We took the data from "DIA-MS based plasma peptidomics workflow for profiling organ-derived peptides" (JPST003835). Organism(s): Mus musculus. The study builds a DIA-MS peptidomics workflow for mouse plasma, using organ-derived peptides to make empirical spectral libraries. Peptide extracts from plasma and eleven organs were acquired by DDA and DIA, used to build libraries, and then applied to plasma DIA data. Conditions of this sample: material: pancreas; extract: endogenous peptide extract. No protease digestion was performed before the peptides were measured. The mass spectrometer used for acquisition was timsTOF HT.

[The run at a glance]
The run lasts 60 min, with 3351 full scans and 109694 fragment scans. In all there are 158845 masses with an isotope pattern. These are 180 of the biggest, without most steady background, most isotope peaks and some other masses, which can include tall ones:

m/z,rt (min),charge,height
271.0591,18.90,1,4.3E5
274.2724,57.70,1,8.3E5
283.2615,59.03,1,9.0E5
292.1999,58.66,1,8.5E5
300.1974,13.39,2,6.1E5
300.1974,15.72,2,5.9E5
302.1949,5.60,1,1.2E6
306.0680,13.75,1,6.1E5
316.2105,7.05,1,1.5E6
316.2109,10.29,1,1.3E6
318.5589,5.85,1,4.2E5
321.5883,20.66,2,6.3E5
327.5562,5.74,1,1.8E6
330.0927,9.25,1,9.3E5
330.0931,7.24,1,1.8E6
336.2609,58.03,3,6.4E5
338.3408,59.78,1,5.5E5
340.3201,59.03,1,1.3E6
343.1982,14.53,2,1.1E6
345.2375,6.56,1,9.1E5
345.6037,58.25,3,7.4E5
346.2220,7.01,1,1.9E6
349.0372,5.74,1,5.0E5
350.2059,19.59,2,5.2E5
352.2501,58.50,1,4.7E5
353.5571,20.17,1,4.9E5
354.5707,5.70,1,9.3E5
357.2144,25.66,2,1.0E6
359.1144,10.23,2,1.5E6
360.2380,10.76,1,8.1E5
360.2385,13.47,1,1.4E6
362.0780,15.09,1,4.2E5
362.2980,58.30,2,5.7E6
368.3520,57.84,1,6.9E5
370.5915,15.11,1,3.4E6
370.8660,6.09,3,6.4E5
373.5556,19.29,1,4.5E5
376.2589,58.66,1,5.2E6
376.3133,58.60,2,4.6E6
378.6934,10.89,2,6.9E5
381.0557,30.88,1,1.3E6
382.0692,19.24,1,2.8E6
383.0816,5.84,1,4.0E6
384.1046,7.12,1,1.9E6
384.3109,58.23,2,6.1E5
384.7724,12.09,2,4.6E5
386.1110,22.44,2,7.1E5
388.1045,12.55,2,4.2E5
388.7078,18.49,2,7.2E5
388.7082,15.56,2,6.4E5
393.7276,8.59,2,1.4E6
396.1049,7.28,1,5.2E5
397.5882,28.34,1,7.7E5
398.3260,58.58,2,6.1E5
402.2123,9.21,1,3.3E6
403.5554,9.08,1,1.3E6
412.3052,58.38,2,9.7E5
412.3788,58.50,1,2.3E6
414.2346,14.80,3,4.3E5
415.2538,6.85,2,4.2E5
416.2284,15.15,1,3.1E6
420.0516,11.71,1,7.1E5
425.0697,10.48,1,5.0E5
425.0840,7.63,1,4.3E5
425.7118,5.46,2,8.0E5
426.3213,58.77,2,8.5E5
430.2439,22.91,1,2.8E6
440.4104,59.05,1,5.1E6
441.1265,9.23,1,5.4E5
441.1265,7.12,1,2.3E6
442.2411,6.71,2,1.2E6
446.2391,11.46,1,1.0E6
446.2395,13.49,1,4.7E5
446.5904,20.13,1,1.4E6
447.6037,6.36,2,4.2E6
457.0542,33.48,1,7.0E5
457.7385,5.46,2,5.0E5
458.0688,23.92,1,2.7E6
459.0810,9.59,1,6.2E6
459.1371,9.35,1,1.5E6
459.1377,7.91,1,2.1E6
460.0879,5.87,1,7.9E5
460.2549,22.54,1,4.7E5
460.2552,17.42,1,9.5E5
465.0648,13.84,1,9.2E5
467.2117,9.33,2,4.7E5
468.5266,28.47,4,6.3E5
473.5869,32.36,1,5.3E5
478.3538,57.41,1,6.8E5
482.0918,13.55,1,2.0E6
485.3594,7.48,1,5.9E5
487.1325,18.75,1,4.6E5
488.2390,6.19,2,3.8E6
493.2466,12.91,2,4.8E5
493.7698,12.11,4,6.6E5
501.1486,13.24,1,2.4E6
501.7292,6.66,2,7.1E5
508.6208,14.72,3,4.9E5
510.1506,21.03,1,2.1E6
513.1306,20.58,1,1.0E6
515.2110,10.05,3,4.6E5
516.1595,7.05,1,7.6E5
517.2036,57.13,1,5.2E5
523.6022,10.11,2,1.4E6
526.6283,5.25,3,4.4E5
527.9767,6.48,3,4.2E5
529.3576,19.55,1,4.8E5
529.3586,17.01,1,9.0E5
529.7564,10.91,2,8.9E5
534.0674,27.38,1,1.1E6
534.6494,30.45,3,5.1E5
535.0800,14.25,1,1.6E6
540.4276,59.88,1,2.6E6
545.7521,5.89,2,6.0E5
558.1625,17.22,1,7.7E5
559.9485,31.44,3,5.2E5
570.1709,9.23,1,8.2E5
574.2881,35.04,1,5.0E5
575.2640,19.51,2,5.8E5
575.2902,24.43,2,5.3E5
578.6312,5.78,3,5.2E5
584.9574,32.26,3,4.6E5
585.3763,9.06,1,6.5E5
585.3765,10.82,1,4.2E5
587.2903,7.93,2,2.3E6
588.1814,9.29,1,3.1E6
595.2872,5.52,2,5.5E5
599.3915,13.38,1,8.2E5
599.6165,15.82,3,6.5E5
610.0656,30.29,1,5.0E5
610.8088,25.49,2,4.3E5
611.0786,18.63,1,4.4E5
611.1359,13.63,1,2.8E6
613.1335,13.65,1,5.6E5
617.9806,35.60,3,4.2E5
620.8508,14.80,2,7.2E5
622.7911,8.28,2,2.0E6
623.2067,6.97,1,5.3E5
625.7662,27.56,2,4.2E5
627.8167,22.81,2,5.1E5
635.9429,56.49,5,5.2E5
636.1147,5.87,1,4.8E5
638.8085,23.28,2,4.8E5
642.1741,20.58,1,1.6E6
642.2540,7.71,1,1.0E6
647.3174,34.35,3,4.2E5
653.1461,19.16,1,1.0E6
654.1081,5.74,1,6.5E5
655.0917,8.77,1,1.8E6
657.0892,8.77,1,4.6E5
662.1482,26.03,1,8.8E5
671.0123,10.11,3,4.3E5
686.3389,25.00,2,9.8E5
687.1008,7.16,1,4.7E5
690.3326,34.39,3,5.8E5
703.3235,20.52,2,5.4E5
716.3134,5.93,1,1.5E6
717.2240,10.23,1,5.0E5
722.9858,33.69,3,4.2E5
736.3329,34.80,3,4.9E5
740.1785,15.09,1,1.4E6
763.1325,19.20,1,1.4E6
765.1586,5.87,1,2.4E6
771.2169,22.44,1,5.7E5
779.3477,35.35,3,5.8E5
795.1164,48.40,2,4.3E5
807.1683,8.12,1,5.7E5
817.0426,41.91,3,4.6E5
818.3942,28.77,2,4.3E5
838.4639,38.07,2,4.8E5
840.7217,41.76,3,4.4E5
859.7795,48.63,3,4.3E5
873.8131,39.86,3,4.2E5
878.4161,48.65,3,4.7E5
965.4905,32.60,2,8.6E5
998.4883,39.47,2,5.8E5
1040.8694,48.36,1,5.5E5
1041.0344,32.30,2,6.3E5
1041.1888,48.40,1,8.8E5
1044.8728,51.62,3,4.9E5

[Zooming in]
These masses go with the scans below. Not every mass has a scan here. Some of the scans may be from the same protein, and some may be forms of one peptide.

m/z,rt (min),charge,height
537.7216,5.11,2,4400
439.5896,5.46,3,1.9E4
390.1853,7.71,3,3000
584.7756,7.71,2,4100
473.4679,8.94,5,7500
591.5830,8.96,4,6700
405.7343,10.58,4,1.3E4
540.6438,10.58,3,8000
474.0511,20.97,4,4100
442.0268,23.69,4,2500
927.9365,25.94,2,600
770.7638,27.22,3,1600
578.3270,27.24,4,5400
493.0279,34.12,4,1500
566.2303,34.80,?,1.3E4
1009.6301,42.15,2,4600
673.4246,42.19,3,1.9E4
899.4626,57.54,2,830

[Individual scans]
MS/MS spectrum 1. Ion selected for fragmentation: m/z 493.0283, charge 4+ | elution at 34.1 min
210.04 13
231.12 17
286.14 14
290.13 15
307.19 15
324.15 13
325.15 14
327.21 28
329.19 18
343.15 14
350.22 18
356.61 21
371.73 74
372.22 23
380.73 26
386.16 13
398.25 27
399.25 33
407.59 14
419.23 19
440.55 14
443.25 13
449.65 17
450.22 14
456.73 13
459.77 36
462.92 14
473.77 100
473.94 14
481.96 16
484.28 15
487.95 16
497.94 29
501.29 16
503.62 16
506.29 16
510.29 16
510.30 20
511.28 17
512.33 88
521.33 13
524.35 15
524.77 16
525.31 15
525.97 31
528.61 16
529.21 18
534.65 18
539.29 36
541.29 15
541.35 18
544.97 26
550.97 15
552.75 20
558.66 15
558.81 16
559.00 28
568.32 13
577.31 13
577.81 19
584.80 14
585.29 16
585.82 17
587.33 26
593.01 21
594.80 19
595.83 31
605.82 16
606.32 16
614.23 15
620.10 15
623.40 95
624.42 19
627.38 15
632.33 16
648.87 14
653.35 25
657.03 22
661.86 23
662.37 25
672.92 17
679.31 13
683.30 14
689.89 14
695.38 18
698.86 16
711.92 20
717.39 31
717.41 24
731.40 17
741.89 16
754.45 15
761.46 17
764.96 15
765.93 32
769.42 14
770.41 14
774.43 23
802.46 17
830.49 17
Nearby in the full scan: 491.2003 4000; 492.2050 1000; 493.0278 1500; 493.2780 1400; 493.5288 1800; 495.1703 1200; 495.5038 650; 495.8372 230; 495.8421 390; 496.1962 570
Fragment annotation:
b3	327.21
b4	398.25
b6	623.40
b7++	380.73
b8++	473.77
b9++	539.29
b10++	595.83
b11++	653.35
b12++	717.39
b7-H2O++	371.73
b7-NH3++	372.22
prec+++	657.03
Peptide call: RVAAPKHWMLDKLTGVF
Confidence: firm
Source protein: Small ribosomal subunit protein eS4 (Rps4x, P62702)

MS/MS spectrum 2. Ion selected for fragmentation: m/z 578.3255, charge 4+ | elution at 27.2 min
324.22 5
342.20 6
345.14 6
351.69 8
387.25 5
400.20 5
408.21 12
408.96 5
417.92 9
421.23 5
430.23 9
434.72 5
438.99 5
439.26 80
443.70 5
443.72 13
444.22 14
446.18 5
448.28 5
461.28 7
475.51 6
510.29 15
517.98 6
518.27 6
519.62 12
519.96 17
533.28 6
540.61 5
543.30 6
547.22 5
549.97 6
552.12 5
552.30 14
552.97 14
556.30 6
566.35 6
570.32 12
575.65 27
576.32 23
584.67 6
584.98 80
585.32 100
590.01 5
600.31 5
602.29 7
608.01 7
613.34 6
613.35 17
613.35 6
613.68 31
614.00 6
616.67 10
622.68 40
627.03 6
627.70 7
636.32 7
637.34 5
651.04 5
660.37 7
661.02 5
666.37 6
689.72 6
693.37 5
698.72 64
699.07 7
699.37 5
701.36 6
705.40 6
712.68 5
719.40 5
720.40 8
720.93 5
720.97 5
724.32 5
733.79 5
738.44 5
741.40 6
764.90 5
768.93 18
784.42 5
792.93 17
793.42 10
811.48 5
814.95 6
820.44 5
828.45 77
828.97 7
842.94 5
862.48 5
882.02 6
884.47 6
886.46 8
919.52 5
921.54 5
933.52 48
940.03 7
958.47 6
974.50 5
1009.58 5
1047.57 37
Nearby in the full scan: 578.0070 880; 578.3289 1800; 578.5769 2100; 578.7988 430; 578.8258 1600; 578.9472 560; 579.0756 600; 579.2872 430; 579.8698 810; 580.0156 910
Fragment annotation:
y12++	613.35
b3	345.14
b4	446.18
b5	602.29
b6	701.36
b7++	408.21
b8++	443.72
b10++	543.30
b11++	600.31
b15++	792.93
b16++	828.45
b17+++	584.98
b18++	933.52
b18+++	622.68
b19+++	660.37
b20++	1047.57
b20+++	698.72
b8-H2O++	434.72
b15-NH3++	784.42
int(IID)	342.20
int(PIID)	439.26
b8++ 13C	444.22
b17+++ 13C	585.32
Peptide call: SEQTRVNAAKNKTGVAPIIDVV
Confidence: firm
Source protein: Large ribosomal subunit protein uL15 (Rpl27a, P14115)

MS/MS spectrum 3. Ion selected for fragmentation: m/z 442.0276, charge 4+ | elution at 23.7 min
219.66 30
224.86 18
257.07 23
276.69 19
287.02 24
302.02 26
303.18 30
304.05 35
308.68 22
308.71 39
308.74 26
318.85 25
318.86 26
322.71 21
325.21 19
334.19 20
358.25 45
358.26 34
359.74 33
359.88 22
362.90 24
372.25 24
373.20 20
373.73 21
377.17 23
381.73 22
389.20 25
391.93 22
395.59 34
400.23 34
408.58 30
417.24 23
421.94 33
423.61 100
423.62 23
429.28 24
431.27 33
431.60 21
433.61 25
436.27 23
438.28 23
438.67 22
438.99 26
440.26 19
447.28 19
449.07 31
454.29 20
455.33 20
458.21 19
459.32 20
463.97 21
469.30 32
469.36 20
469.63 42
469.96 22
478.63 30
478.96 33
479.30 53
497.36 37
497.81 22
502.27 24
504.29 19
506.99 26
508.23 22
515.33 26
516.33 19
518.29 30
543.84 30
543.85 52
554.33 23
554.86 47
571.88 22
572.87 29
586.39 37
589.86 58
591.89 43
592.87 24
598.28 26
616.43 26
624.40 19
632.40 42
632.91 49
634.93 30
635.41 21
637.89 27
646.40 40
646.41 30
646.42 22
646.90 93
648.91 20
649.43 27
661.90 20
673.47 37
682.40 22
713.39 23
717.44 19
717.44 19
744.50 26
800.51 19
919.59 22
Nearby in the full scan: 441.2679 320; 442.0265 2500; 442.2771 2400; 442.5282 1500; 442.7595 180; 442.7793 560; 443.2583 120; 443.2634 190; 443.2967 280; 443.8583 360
Fragment annotation:
b4	497.36
b5++	322.71
b6++	372.25
b7	800.51
b9++	515.33
b10++	543.85
b10+++	362.90
b12++	648.91
b13++	717.44
b13+++	478.63
b14+++	516.33
y13-H2O++	682.40
a4	469.36
b13+++ 13C	478.96
b13+++ 13C2	479.30
Peptide call: VRKIFVGTKGIPHLVT
Confidence: good
Source protein: Small ribosomal subunit protein eS4 (Rps4x, P62702)

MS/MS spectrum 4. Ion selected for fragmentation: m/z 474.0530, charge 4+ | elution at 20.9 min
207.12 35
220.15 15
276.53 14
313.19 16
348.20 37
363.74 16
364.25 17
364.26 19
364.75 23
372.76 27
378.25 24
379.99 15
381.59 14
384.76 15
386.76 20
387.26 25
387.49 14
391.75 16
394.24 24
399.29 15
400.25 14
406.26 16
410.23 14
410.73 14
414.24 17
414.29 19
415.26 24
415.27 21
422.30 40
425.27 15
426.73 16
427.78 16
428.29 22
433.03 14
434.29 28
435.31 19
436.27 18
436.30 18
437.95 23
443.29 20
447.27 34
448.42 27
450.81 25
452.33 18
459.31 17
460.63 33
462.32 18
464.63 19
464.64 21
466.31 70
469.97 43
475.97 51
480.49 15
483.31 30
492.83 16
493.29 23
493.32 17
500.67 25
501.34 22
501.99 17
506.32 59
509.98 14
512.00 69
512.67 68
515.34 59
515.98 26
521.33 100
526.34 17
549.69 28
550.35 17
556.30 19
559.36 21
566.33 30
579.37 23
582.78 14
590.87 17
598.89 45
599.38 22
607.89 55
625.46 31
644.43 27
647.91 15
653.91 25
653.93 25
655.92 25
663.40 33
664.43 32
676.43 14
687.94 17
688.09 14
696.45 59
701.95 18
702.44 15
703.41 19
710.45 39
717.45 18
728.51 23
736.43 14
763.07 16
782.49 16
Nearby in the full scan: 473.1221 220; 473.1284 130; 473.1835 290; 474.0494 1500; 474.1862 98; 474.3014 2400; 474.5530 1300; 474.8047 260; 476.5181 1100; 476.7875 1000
Against scan 3, this peptide measures about 128.10 Da heavier. Shifted by that mass, divided by the ion's charge: that scan's b4 to 625.46 (b5 here), b5++ to 386.76 (b6++ here), b6++ to 436.30 (b7++ here), b9++ to 579.37 (b10++ here), b10++ to 607.89 (b11++ here).
Fragment annotation:
y5	566.33
y7	736.43
b5	625.46
b6++	386.76
b7++	436.30
b9++	515.34
b10++	579.37
b11++	607.89
b12++	664.43
b12+++	443.29
b14+++	521.33
b6-NH3++	378.25
b7-NH3++	427.78
b9-H2O++	506.32
b11-H2O++	598.89
b11-NH3++	599.38
b12-NH3++	655.92
int(TKGI)	400.25
int(PHLV)	447.27
Peptide call: KVRKIFVGTKGIPHLVT
Confidence: firm
Source protein: Small ribosomal subunit protein eS4 (Rps4x, P62702)

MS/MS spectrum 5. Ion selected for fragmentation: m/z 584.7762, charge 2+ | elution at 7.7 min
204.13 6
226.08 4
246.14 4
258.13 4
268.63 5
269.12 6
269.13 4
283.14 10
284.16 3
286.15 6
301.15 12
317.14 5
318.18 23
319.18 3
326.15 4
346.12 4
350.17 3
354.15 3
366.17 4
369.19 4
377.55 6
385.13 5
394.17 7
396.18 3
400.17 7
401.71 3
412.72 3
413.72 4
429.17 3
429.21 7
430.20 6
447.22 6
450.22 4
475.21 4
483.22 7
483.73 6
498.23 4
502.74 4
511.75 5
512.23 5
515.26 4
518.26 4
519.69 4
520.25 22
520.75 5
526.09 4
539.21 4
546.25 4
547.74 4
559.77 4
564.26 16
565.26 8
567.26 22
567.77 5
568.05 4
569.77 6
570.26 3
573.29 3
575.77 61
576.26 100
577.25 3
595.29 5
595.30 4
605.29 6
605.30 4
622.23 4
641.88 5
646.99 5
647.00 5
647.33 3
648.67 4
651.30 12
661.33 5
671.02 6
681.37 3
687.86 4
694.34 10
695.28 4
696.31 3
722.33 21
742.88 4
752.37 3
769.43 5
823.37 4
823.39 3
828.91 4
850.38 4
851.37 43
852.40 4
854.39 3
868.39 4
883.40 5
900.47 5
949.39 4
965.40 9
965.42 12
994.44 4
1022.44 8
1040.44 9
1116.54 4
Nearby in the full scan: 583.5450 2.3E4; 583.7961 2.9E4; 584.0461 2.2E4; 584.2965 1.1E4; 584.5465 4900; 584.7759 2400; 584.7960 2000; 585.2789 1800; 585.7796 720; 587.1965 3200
Fragment annotation:
y2	204.13
y3	318.18
y4	447.22
y5	518.26
y6	605.29
y7	752.37
y8	883.40
y9++	520.25
b2	286.15
b4	564.26
b5	651.30
b5++	326.15
b6	722.33
b7	851.37
b8	965.42
b8++	483.22
b9	1022.44
y3-NH3	301.15
y4-H2O	429.21
y9-NH3++	511.75
b2-NH3	269.12
b3-NH3	400.17
b4-H2O	546.25
a6	694.34
a9	994.44
prec-H2O++	575.77
prec-NH3++	576.26
Peptide call: ERMFSAENGK
Confidence: firm
Source protein: Transaldolase (Taldo1, Q93092)

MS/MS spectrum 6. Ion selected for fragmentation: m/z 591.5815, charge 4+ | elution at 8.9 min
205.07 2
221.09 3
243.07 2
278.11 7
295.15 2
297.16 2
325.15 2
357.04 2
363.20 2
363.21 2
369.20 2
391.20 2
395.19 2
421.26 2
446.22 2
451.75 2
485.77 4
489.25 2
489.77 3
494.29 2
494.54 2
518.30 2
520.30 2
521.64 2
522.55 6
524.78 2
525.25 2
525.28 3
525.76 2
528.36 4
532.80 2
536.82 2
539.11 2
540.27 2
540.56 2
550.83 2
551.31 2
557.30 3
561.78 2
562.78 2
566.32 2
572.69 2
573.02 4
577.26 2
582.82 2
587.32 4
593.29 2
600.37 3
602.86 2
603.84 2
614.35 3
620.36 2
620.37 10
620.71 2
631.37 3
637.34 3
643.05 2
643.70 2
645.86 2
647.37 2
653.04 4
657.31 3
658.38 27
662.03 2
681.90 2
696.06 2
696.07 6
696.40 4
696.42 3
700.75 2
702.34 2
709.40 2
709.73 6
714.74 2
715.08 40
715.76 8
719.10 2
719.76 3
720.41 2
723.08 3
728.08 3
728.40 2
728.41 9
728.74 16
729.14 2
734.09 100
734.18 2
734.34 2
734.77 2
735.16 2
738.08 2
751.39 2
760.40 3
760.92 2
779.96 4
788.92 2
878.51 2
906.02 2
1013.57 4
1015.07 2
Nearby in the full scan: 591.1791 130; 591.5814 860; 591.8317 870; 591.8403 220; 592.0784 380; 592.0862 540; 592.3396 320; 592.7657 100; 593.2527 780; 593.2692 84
Fragment annotation:
y4	528.36
y11++	631.37
y11+++	421.26
y12++	681.90
y14++	779.96
y14+++	520.30
y17+++	620.37
y18+++	658.38
y19+++	696.07
y20+++	715.08
y21+++	734.09
b2	221.09
b3	278.11
b4	391.20
a4	363.20
prec-NH3++++	587.32
int(PPRTAN)	637.34
Peptide call: YGGLNSGRPVTPPRTANPPKKR
Confidence: good
Source protein: Serine/threonine-protein phosphatase PP1-beta catalytic subunit (Ppp1cb, P62141)

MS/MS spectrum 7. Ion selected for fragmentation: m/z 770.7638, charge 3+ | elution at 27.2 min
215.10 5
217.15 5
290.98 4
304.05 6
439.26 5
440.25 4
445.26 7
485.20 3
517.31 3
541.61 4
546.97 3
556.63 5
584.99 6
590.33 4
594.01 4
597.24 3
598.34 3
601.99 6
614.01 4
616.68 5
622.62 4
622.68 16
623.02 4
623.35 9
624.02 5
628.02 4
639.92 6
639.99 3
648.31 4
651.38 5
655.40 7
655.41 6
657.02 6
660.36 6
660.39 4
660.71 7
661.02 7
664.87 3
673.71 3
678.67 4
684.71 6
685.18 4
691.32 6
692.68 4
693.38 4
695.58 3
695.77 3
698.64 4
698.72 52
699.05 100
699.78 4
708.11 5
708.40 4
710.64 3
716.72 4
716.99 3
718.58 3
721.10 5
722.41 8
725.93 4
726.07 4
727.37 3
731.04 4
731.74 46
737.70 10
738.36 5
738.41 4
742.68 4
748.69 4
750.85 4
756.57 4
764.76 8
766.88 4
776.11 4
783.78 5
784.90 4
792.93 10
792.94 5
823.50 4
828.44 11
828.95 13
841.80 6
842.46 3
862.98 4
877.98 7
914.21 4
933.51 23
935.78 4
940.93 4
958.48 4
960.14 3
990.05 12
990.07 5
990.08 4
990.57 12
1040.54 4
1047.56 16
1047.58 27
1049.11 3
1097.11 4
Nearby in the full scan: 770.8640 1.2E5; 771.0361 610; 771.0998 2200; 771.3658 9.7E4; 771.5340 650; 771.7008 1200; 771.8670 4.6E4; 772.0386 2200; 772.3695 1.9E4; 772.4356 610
The same neutral mass as scan 2, in a different charge state and at about the same time. The peaks in common include scan 2's b15++, b16++, b18++ and b20++.
Fragment annotation:
y2	217.15
y4	445.26
y6	655.40
b15++	792.93
b16++	828.44
b18++	933.51
b19++	990.05
b20++	1047.58
b21++	1097.11
prec-H2O+++	764.76
b16++ 13C	828.95
Peptide call: SEQTRVNAAKNKTGVAPIIDVV
Confidence: good
Source protein: Large ribosomal subunit protein uL15 (Rpl27a, P14115)

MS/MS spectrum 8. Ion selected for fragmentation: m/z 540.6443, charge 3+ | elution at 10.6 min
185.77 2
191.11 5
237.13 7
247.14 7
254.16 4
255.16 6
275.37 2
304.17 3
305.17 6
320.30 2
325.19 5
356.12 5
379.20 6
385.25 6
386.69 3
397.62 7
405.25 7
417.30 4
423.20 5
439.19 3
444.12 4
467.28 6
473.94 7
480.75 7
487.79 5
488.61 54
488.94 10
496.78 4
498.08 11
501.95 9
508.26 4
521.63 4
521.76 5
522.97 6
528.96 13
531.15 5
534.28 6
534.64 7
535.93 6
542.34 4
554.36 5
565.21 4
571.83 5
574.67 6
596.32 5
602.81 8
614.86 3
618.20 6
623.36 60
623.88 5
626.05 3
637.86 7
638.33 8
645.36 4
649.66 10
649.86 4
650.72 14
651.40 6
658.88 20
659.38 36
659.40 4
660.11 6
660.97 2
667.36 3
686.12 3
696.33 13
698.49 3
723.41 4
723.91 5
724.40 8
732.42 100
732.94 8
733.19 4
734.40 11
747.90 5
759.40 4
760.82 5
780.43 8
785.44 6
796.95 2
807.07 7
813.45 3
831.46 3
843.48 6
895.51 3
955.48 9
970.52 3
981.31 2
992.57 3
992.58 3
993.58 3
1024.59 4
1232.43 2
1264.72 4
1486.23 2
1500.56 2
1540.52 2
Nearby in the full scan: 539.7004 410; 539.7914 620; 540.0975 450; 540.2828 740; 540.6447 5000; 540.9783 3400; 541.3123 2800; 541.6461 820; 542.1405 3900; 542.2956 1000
Fragment annotation:
y8	895.51
y9	992.57
y9++	496.78
y11++	623.36
y12++	658.88
y13++	732.42
y13+++	488.61
b3	304.17
b10	970.52
b11++	534.28
b12++	602.81
b14++	723.41
y9-H2O++	487.79
y11-NH3++	614.86
y13-NH3++	723.91
prec-H2O+++	534.64
y13-NH3++ 13C	724.40
y9 13C	993.58
Peptide call: GVFAPRPSTGPHKLR
Confidence: firm
Source protein: Small ribosomal subunit protein eS4 (Rps4x, P62702)

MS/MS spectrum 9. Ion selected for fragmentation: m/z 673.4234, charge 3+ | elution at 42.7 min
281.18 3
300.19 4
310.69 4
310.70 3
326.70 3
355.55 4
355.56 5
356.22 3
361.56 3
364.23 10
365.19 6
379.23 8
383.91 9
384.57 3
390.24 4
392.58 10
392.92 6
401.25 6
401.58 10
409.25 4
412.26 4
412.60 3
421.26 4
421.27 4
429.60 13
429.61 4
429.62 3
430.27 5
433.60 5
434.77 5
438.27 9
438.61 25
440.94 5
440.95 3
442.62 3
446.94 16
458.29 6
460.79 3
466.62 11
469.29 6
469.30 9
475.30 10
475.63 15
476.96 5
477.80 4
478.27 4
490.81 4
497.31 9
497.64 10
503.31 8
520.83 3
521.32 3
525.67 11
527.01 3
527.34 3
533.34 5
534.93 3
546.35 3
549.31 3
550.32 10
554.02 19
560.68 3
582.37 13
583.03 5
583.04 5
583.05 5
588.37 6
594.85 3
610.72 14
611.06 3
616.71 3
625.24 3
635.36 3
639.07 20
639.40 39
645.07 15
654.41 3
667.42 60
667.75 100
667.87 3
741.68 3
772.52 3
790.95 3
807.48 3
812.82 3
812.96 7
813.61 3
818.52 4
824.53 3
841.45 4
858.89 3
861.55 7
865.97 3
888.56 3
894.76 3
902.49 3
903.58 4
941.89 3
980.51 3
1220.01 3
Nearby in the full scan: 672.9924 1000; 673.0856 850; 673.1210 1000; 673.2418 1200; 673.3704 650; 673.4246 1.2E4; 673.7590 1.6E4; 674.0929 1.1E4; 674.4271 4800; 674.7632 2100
Fragment annotation:
y3	421.26
y7	903.58
y10++	654.41
y14++	888.56
b3	356.22
b7	824.53
prec-H2O+++	667.42
prec-NH3+++	667.75
Peptide call: ELLNKLIKYIQIKFVR
Confidence: good
Source protein: Periostin (Postn, Q62009)

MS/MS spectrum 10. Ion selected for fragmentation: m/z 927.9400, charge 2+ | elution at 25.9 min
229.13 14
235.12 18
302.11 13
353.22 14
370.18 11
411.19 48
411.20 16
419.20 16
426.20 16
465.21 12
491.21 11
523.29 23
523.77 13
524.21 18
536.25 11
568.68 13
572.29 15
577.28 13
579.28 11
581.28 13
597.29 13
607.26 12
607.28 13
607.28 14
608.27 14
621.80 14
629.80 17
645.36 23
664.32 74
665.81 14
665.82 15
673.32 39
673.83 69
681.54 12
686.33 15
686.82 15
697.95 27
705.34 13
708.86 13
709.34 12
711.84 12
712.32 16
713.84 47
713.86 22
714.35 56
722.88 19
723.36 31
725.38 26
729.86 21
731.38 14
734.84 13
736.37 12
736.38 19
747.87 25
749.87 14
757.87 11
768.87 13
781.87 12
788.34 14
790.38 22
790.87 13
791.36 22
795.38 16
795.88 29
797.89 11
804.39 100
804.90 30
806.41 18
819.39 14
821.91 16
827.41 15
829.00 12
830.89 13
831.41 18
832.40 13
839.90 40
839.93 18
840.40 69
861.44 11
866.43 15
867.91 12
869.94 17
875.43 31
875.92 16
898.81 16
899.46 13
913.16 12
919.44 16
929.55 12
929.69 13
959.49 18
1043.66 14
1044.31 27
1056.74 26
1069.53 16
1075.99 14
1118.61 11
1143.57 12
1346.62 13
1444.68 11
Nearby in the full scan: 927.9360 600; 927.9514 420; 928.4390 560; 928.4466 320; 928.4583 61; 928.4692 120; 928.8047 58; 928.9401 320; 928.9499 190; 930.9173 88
Fragment annotation:
y4	411.19
y6	597.29
y7	712.32
b4	419.20
b7	791.36
b11	1143.57
b11++	572.29
b12++	629.80
b13++	673.32
b15++	804.39
b16++	839.90
b17++	875.43
y6-H2O	579.28
y17-NH3++	875.92
b13-H2O++	664.32
b14-H2O++	713.84
b15-H2O++	795.38
b16-H2O++	830.89
int(PIAA)	353.22
b14-H2O++ 13C	714.35
b15-H2O++ 13C	795.88
b16++ 13C	840.40
Peptide call: SMTVKEDPIAADSVYAAS
Confidence: firm
Source protein: Cyclic AMP-responsive element-binding protein 3-like protein 1 (Creb3l1, Q9Z125)

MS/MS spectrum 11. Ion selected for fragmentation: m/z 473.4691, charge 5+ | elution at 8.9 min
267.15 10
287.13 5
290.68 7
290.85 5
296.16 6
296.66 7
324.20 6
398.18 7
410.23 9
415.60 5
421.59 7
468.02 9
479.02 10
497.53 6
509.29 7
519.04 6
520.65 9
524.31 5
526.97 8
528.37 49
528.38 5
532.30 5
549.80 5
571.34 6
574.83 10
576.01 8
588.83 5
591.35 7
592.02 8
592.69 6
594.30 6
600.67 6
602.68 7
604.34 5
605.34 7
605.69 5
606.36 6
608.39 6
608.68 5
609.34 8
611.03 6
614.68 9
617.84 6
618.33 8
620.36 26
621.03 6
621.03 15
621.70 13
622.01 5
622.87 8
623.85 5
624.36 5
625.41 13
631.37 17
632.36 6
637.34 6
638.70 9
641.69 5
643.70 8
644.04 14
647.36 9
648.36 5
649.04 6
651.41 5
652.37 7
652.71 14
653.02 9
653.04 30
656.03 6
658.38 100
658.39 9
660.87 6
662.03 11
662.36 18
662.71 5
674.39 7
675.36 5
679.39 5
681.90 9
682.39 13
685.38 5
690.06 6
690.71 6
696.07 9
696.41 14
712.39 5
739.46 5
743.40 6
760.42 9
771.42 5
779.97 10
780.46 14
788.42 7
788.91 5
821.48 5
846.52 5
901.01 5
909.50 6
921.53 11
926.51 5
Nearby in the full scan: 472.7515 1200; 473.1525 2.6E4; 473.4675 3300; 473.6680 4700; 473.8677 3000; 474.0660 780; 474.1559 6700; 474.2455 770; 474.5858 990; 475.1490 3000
Same neutral mass as scan 6, at another charge and at about the same time. Recurring here: that scan's y4, y11++, y12++, y14++, y17+++, y18+++ and y19+++.
Fragment annotation:
y4	528.37
y5	625.41
y6	739.46
y11++	631.37
y12++	681.90
y14++	779.97
y16+++	591.35
y17+++	620.36
y18+++	658.38
y19+++	696.07
y5-NH3	608.39
y11-NH3++	622.87
y17-NH3++	921.53
int(PPRTAN)	637.34
y19+++ 13C	696.41
y14++ 13C	780.46
Peptide call: YGGLNSGRPVTPPRTANPPKKR
Confidence: good
Source protein: Serine/threonine-protein phosphatase PP1-beta catalytic subunit (Ppp1cb, P62141)

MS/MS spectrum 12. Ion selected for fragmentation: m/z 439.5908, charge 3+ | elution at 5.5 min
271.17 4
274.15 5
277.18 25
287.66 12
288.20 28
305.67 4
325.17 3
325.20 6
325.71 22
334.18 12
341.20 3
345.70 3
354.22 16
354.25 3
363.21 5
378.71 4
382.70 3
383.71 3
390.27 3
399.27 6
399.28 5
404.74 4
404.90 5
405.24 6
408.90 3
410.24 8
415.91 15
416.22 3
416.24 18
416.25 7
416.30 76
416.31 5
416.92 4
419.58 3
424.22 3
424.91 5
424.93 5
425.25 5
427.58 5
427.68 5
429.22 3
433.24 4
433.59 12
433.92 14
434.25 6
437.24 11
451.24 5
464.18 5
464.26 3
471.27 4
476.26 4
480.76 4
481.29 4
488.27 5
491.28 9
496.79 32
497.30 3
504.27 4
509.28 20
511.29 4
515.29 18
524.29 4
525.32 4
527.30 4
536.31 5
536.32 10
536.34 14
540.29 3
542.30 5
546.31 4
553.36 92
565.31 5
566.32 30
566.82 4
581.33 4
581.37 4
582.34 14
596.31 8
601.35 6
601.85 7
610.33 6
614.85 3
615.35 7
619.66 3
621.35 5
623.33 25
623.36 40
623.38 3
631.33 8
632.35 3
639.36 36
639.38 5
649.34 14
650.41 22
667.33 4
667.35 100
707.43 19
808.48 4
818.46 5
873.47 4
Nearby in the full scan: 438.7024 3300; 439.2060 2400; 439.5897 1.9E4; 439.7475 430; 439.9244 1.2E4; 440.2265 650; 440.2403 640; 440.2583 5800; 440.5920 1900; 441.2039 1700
Relative to scan 8, this peptide measures about 303.16 Da lighter. Shared peaks include scan 8's y9++ and y11++. Moved by the same mass, divided by the ion's charge: that scan's b10 to 667.35 (b7 here), b11++ to 382.70 (b8++ here), b12++ to 451.24 (b9++ here).
Fragment annotation:
y2	288.20
y3	416.30
y4	553.36
y4++	277.18
y5	650.41
y5++	325.71
y6	707.43
y6++	354.22
y7	808.48
y7++	404.74
y9++	496.79
y11++	623.36
y11+++	415.91
b3	325.20
b5	509.28
b6	610.33
b6++	305.67
b7	667.35
b7++	334.18
b8++	382.70
b9++	451.24
b10++	515.29
y2-NH3	271.17
y3-NH3	399.28
y4-NH3	536.34
y6-NH3++	345.70
y9-NH3++	488.27
y10-NH3++	566.32
y11-NH3++	614.85
b5-H2O	491.28
b7-H2O	649.34
b7-H2O++	325.17
a5	481.29
a6	582.34
a7	639.36
prec-H2O+++	433.59
prec-NH3+++	433.92
int(PRPSTG)	596.31
y11+++ 13C	416.24
Peptide call: APRPSTGPHKLR
Confidence: firm
Source protein: Small ribosomal subunit protein eS4 (Rps4x, P62702)

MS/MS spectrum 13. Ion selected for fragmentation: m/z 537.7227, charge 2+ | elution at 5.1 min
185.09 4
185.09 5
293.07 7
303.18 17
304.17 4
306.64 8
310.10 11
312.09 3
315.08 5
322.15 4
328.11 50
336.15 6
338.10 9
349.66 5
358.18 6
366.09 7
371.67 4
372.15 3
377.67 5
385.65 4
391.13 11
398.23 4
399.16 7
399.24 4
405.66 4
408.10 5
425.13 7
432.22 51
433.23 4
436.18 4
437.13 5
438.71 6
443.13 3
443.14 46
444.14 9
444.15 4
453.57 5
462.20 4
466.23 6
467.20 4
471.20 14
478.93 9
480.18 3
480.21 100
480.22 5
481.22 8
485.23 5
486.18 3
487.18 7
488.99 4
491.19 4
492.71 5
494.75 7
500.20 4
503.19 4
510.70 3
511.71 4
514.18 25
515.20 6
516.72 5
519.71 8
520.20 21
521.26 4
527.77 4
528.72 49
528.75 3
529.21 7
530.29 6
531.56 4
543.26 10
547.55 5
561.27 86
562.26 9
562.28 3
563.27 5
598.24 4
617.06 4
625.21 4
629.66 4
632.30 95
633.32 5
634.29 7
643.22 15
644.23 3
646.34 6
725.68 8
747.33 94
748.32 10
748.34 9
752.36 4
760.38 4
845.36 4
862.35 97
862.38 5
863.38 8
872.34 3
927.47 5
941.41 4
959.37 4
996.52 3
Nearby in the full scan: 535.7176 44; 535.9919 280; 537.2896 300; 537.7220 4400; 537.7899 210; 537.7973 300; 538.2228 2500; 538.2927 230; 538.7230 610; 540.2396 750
Fragment annotation:
y2	303.18
y3	432.22
y4	561.27
y5	632.30
y6	747.33
y7	862.35
y8++	480.21
b3	328.11
b4	443.14
b5	514.18
b6	643.22
y4-H2O	543.26
y8-H2O	941.41
y8-H2O++	471.20
b3-H2O	310.10
b4-H2O	425.13
b6-H2O	625.21
a2	185.09
prec-H2O++	528.72
prec-NH3++	529.21
Peptide call: DPDDAEEQR
Confidence: firm
Source protein: Probable D-lactate dehydrogenase, mitochondrial (Ldhd, Q7TNG8)

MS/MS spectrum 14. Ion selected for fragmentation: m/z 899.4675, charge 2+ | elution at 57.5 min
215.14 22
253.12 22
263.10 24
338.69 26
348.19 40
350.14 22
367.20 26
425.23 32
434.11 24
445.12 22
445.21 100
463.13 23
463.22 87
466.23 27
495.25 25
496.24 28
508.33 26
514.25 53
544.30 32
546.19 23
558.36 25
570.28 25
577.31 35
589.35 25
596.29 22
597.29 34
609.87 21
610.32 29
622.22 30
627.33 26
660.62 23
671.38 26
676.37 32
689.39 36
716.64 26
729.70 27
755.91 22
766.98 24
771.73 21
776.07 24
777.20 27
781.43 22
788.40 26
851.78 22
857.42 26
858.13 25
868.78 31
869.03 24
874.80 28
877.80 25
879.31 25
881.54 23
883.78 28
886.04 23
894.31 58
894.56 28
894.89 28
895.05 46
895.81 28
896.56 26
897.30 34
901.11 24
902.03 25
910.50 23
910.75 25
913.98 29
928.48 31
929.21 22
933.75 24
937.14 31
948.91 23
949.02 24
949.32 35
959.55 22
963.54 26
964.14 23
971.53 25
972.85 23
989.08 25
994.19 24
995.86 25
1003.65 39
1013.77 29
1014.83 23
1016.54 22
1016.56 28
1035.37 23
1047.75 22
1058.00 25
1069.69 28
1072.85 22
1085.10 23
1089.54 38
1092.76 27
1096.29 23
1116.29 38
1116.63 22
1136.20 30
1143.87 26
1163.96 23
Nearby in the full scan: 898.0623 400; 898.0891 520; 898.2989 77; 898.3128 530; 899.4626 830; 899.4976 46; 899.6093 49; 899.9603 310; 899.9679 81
Fragment annotation:
y4	495.25
y5	596.29
b2	263.10
b3	350.14
b4	463.22
b6	689.39
b10	1089.54
y3-H2O	348.19
b4-H2O	445.21
b6-H2O	671.38
Peptide call: DFSLILDDVAITELSF
Confidence: good
Source protein: Prohibitin-2 (Phb2, O35129)

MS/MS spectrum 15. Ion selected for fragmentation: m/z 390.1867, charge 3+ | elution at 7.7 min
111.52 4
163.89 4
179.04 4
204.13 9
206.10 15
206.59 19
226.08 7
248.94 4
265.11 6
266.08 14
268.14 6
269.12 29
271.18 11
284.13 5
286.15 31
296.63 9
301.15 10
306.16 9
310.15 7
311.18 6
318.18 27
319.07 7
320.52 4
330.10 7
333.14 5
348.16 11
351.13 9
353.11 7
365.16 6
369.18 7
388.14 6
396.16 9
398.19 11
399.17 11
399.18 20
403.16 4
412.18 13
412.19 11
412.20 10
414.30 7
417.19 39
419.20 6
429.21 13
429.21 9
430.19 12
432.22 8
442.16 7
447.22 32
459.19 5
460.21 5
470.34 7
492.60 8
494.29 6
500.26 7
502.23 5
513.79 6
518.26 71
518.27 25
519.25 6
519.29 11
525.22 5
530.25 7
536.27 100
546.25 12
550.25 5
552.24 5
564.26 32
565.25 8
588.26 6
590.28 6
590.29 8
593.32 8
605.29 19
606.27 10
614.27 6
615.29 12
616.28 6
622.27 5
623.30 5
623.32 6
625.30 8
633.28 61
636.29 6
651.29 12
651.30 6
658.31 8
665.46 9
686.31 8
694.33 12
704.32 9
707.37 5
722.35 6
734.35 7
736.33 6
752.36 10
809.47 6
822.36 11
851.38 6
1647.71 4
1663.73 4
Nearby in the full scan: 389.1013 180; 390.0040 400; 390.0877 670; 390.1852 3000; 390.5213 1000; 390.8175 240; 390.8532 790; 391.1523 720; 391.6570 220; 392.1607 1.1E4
The same neutral mass as scan 5, at another charge and at about the same time. Shared peaks include that scan's b5, b7, y2, y3, y4, y5, y6 and y7.
Fragment annotation:
y2	204.13
y3	318.18
y4	447.22
y5	518.26
y6	605.29
y7	752.36
b2	286.15
b3	417.19
b4	564.26
b5	651.29
b7	851.38
y3-NH3	301.15
y4-H2O	429.21
y4-NH3	430.19
y6-NH3	588.26
y7-H2O	734.35
b2-H2O	268.14
b2-NH3	269.12
b3-H2O	399.18
b4-H2O	546.25
b5-H2O	633.28
b6-H2O	704.32
a4	536.27
a5	623.30
Peptide call: ERMFSAENGK
Confidence: firm
Source protein: Transaldolase (Taldo1, Q93092)

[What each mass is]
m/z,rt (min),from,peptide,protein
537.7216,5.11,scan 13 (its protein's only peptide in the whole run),DPDDAEEQR,Ldhd (rests on one peptide)
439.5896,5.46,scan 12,APRPSTGPHKLR,Rps4x
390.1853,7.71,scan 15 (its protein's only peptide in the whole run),ERMFSAENGK,Taldo1 (rests on one peptide)
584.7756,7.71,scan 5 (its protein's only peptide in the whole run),ERMFSAENGK,Taldo1 (rests on one peptide)
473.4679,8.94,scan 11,YGGLNSGRPVTPPRTANPPKKR,Ppp1cb
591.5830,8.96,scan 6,YGGLNSGRPVTPPRTANPPKKR,Ppp1cb
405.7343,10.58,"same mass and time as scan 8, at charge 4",GVFAPRPSTGPHKLR,Rps4x
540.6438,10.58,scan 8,GVFAPRPSTGPHKLR,Rps4x
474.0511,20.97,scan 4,KVRKIFVGTKGIPHLVT,Rps4x
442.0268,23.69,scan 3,VRKIFVGTKGIPHLVT,Rps4x
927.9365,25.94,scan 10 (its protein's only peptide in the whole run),SMTVKEDPIAADSVYAAS,Creb3l1 (rests on one peptide)
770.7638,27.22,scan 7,SEQTRVNAAKNKTGVAPIIDVV,Rpl27a
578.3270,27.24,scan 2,SEQTRVNAAKNKTGVAPIIDVV,Rpl27a
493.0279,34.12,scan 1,RVAAPKHWMLDKLTGVF,Rps4x
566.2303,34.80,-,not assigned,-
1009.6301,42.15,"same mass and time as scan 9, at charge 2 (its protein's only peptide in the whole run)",ELLNKLIKYIQIKFVR,Postn (rests on one peptide)
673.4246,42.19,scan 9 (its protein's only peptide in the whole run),ELLNKLIKYIQIKFVR,Postn (rests on one peptide)
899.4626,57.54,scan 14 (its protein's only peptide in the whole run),DFSLILDDVAITELSF,Phb2 (rests on one peptide)

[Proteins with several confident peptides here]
- Scans 1, 3, 4, 8 and 12: 5 peptides of Small ribosomal subunit protein eS4 (Rps4x, P62702). These scans cover residues 11-39 and 125-141 of its 263 residues.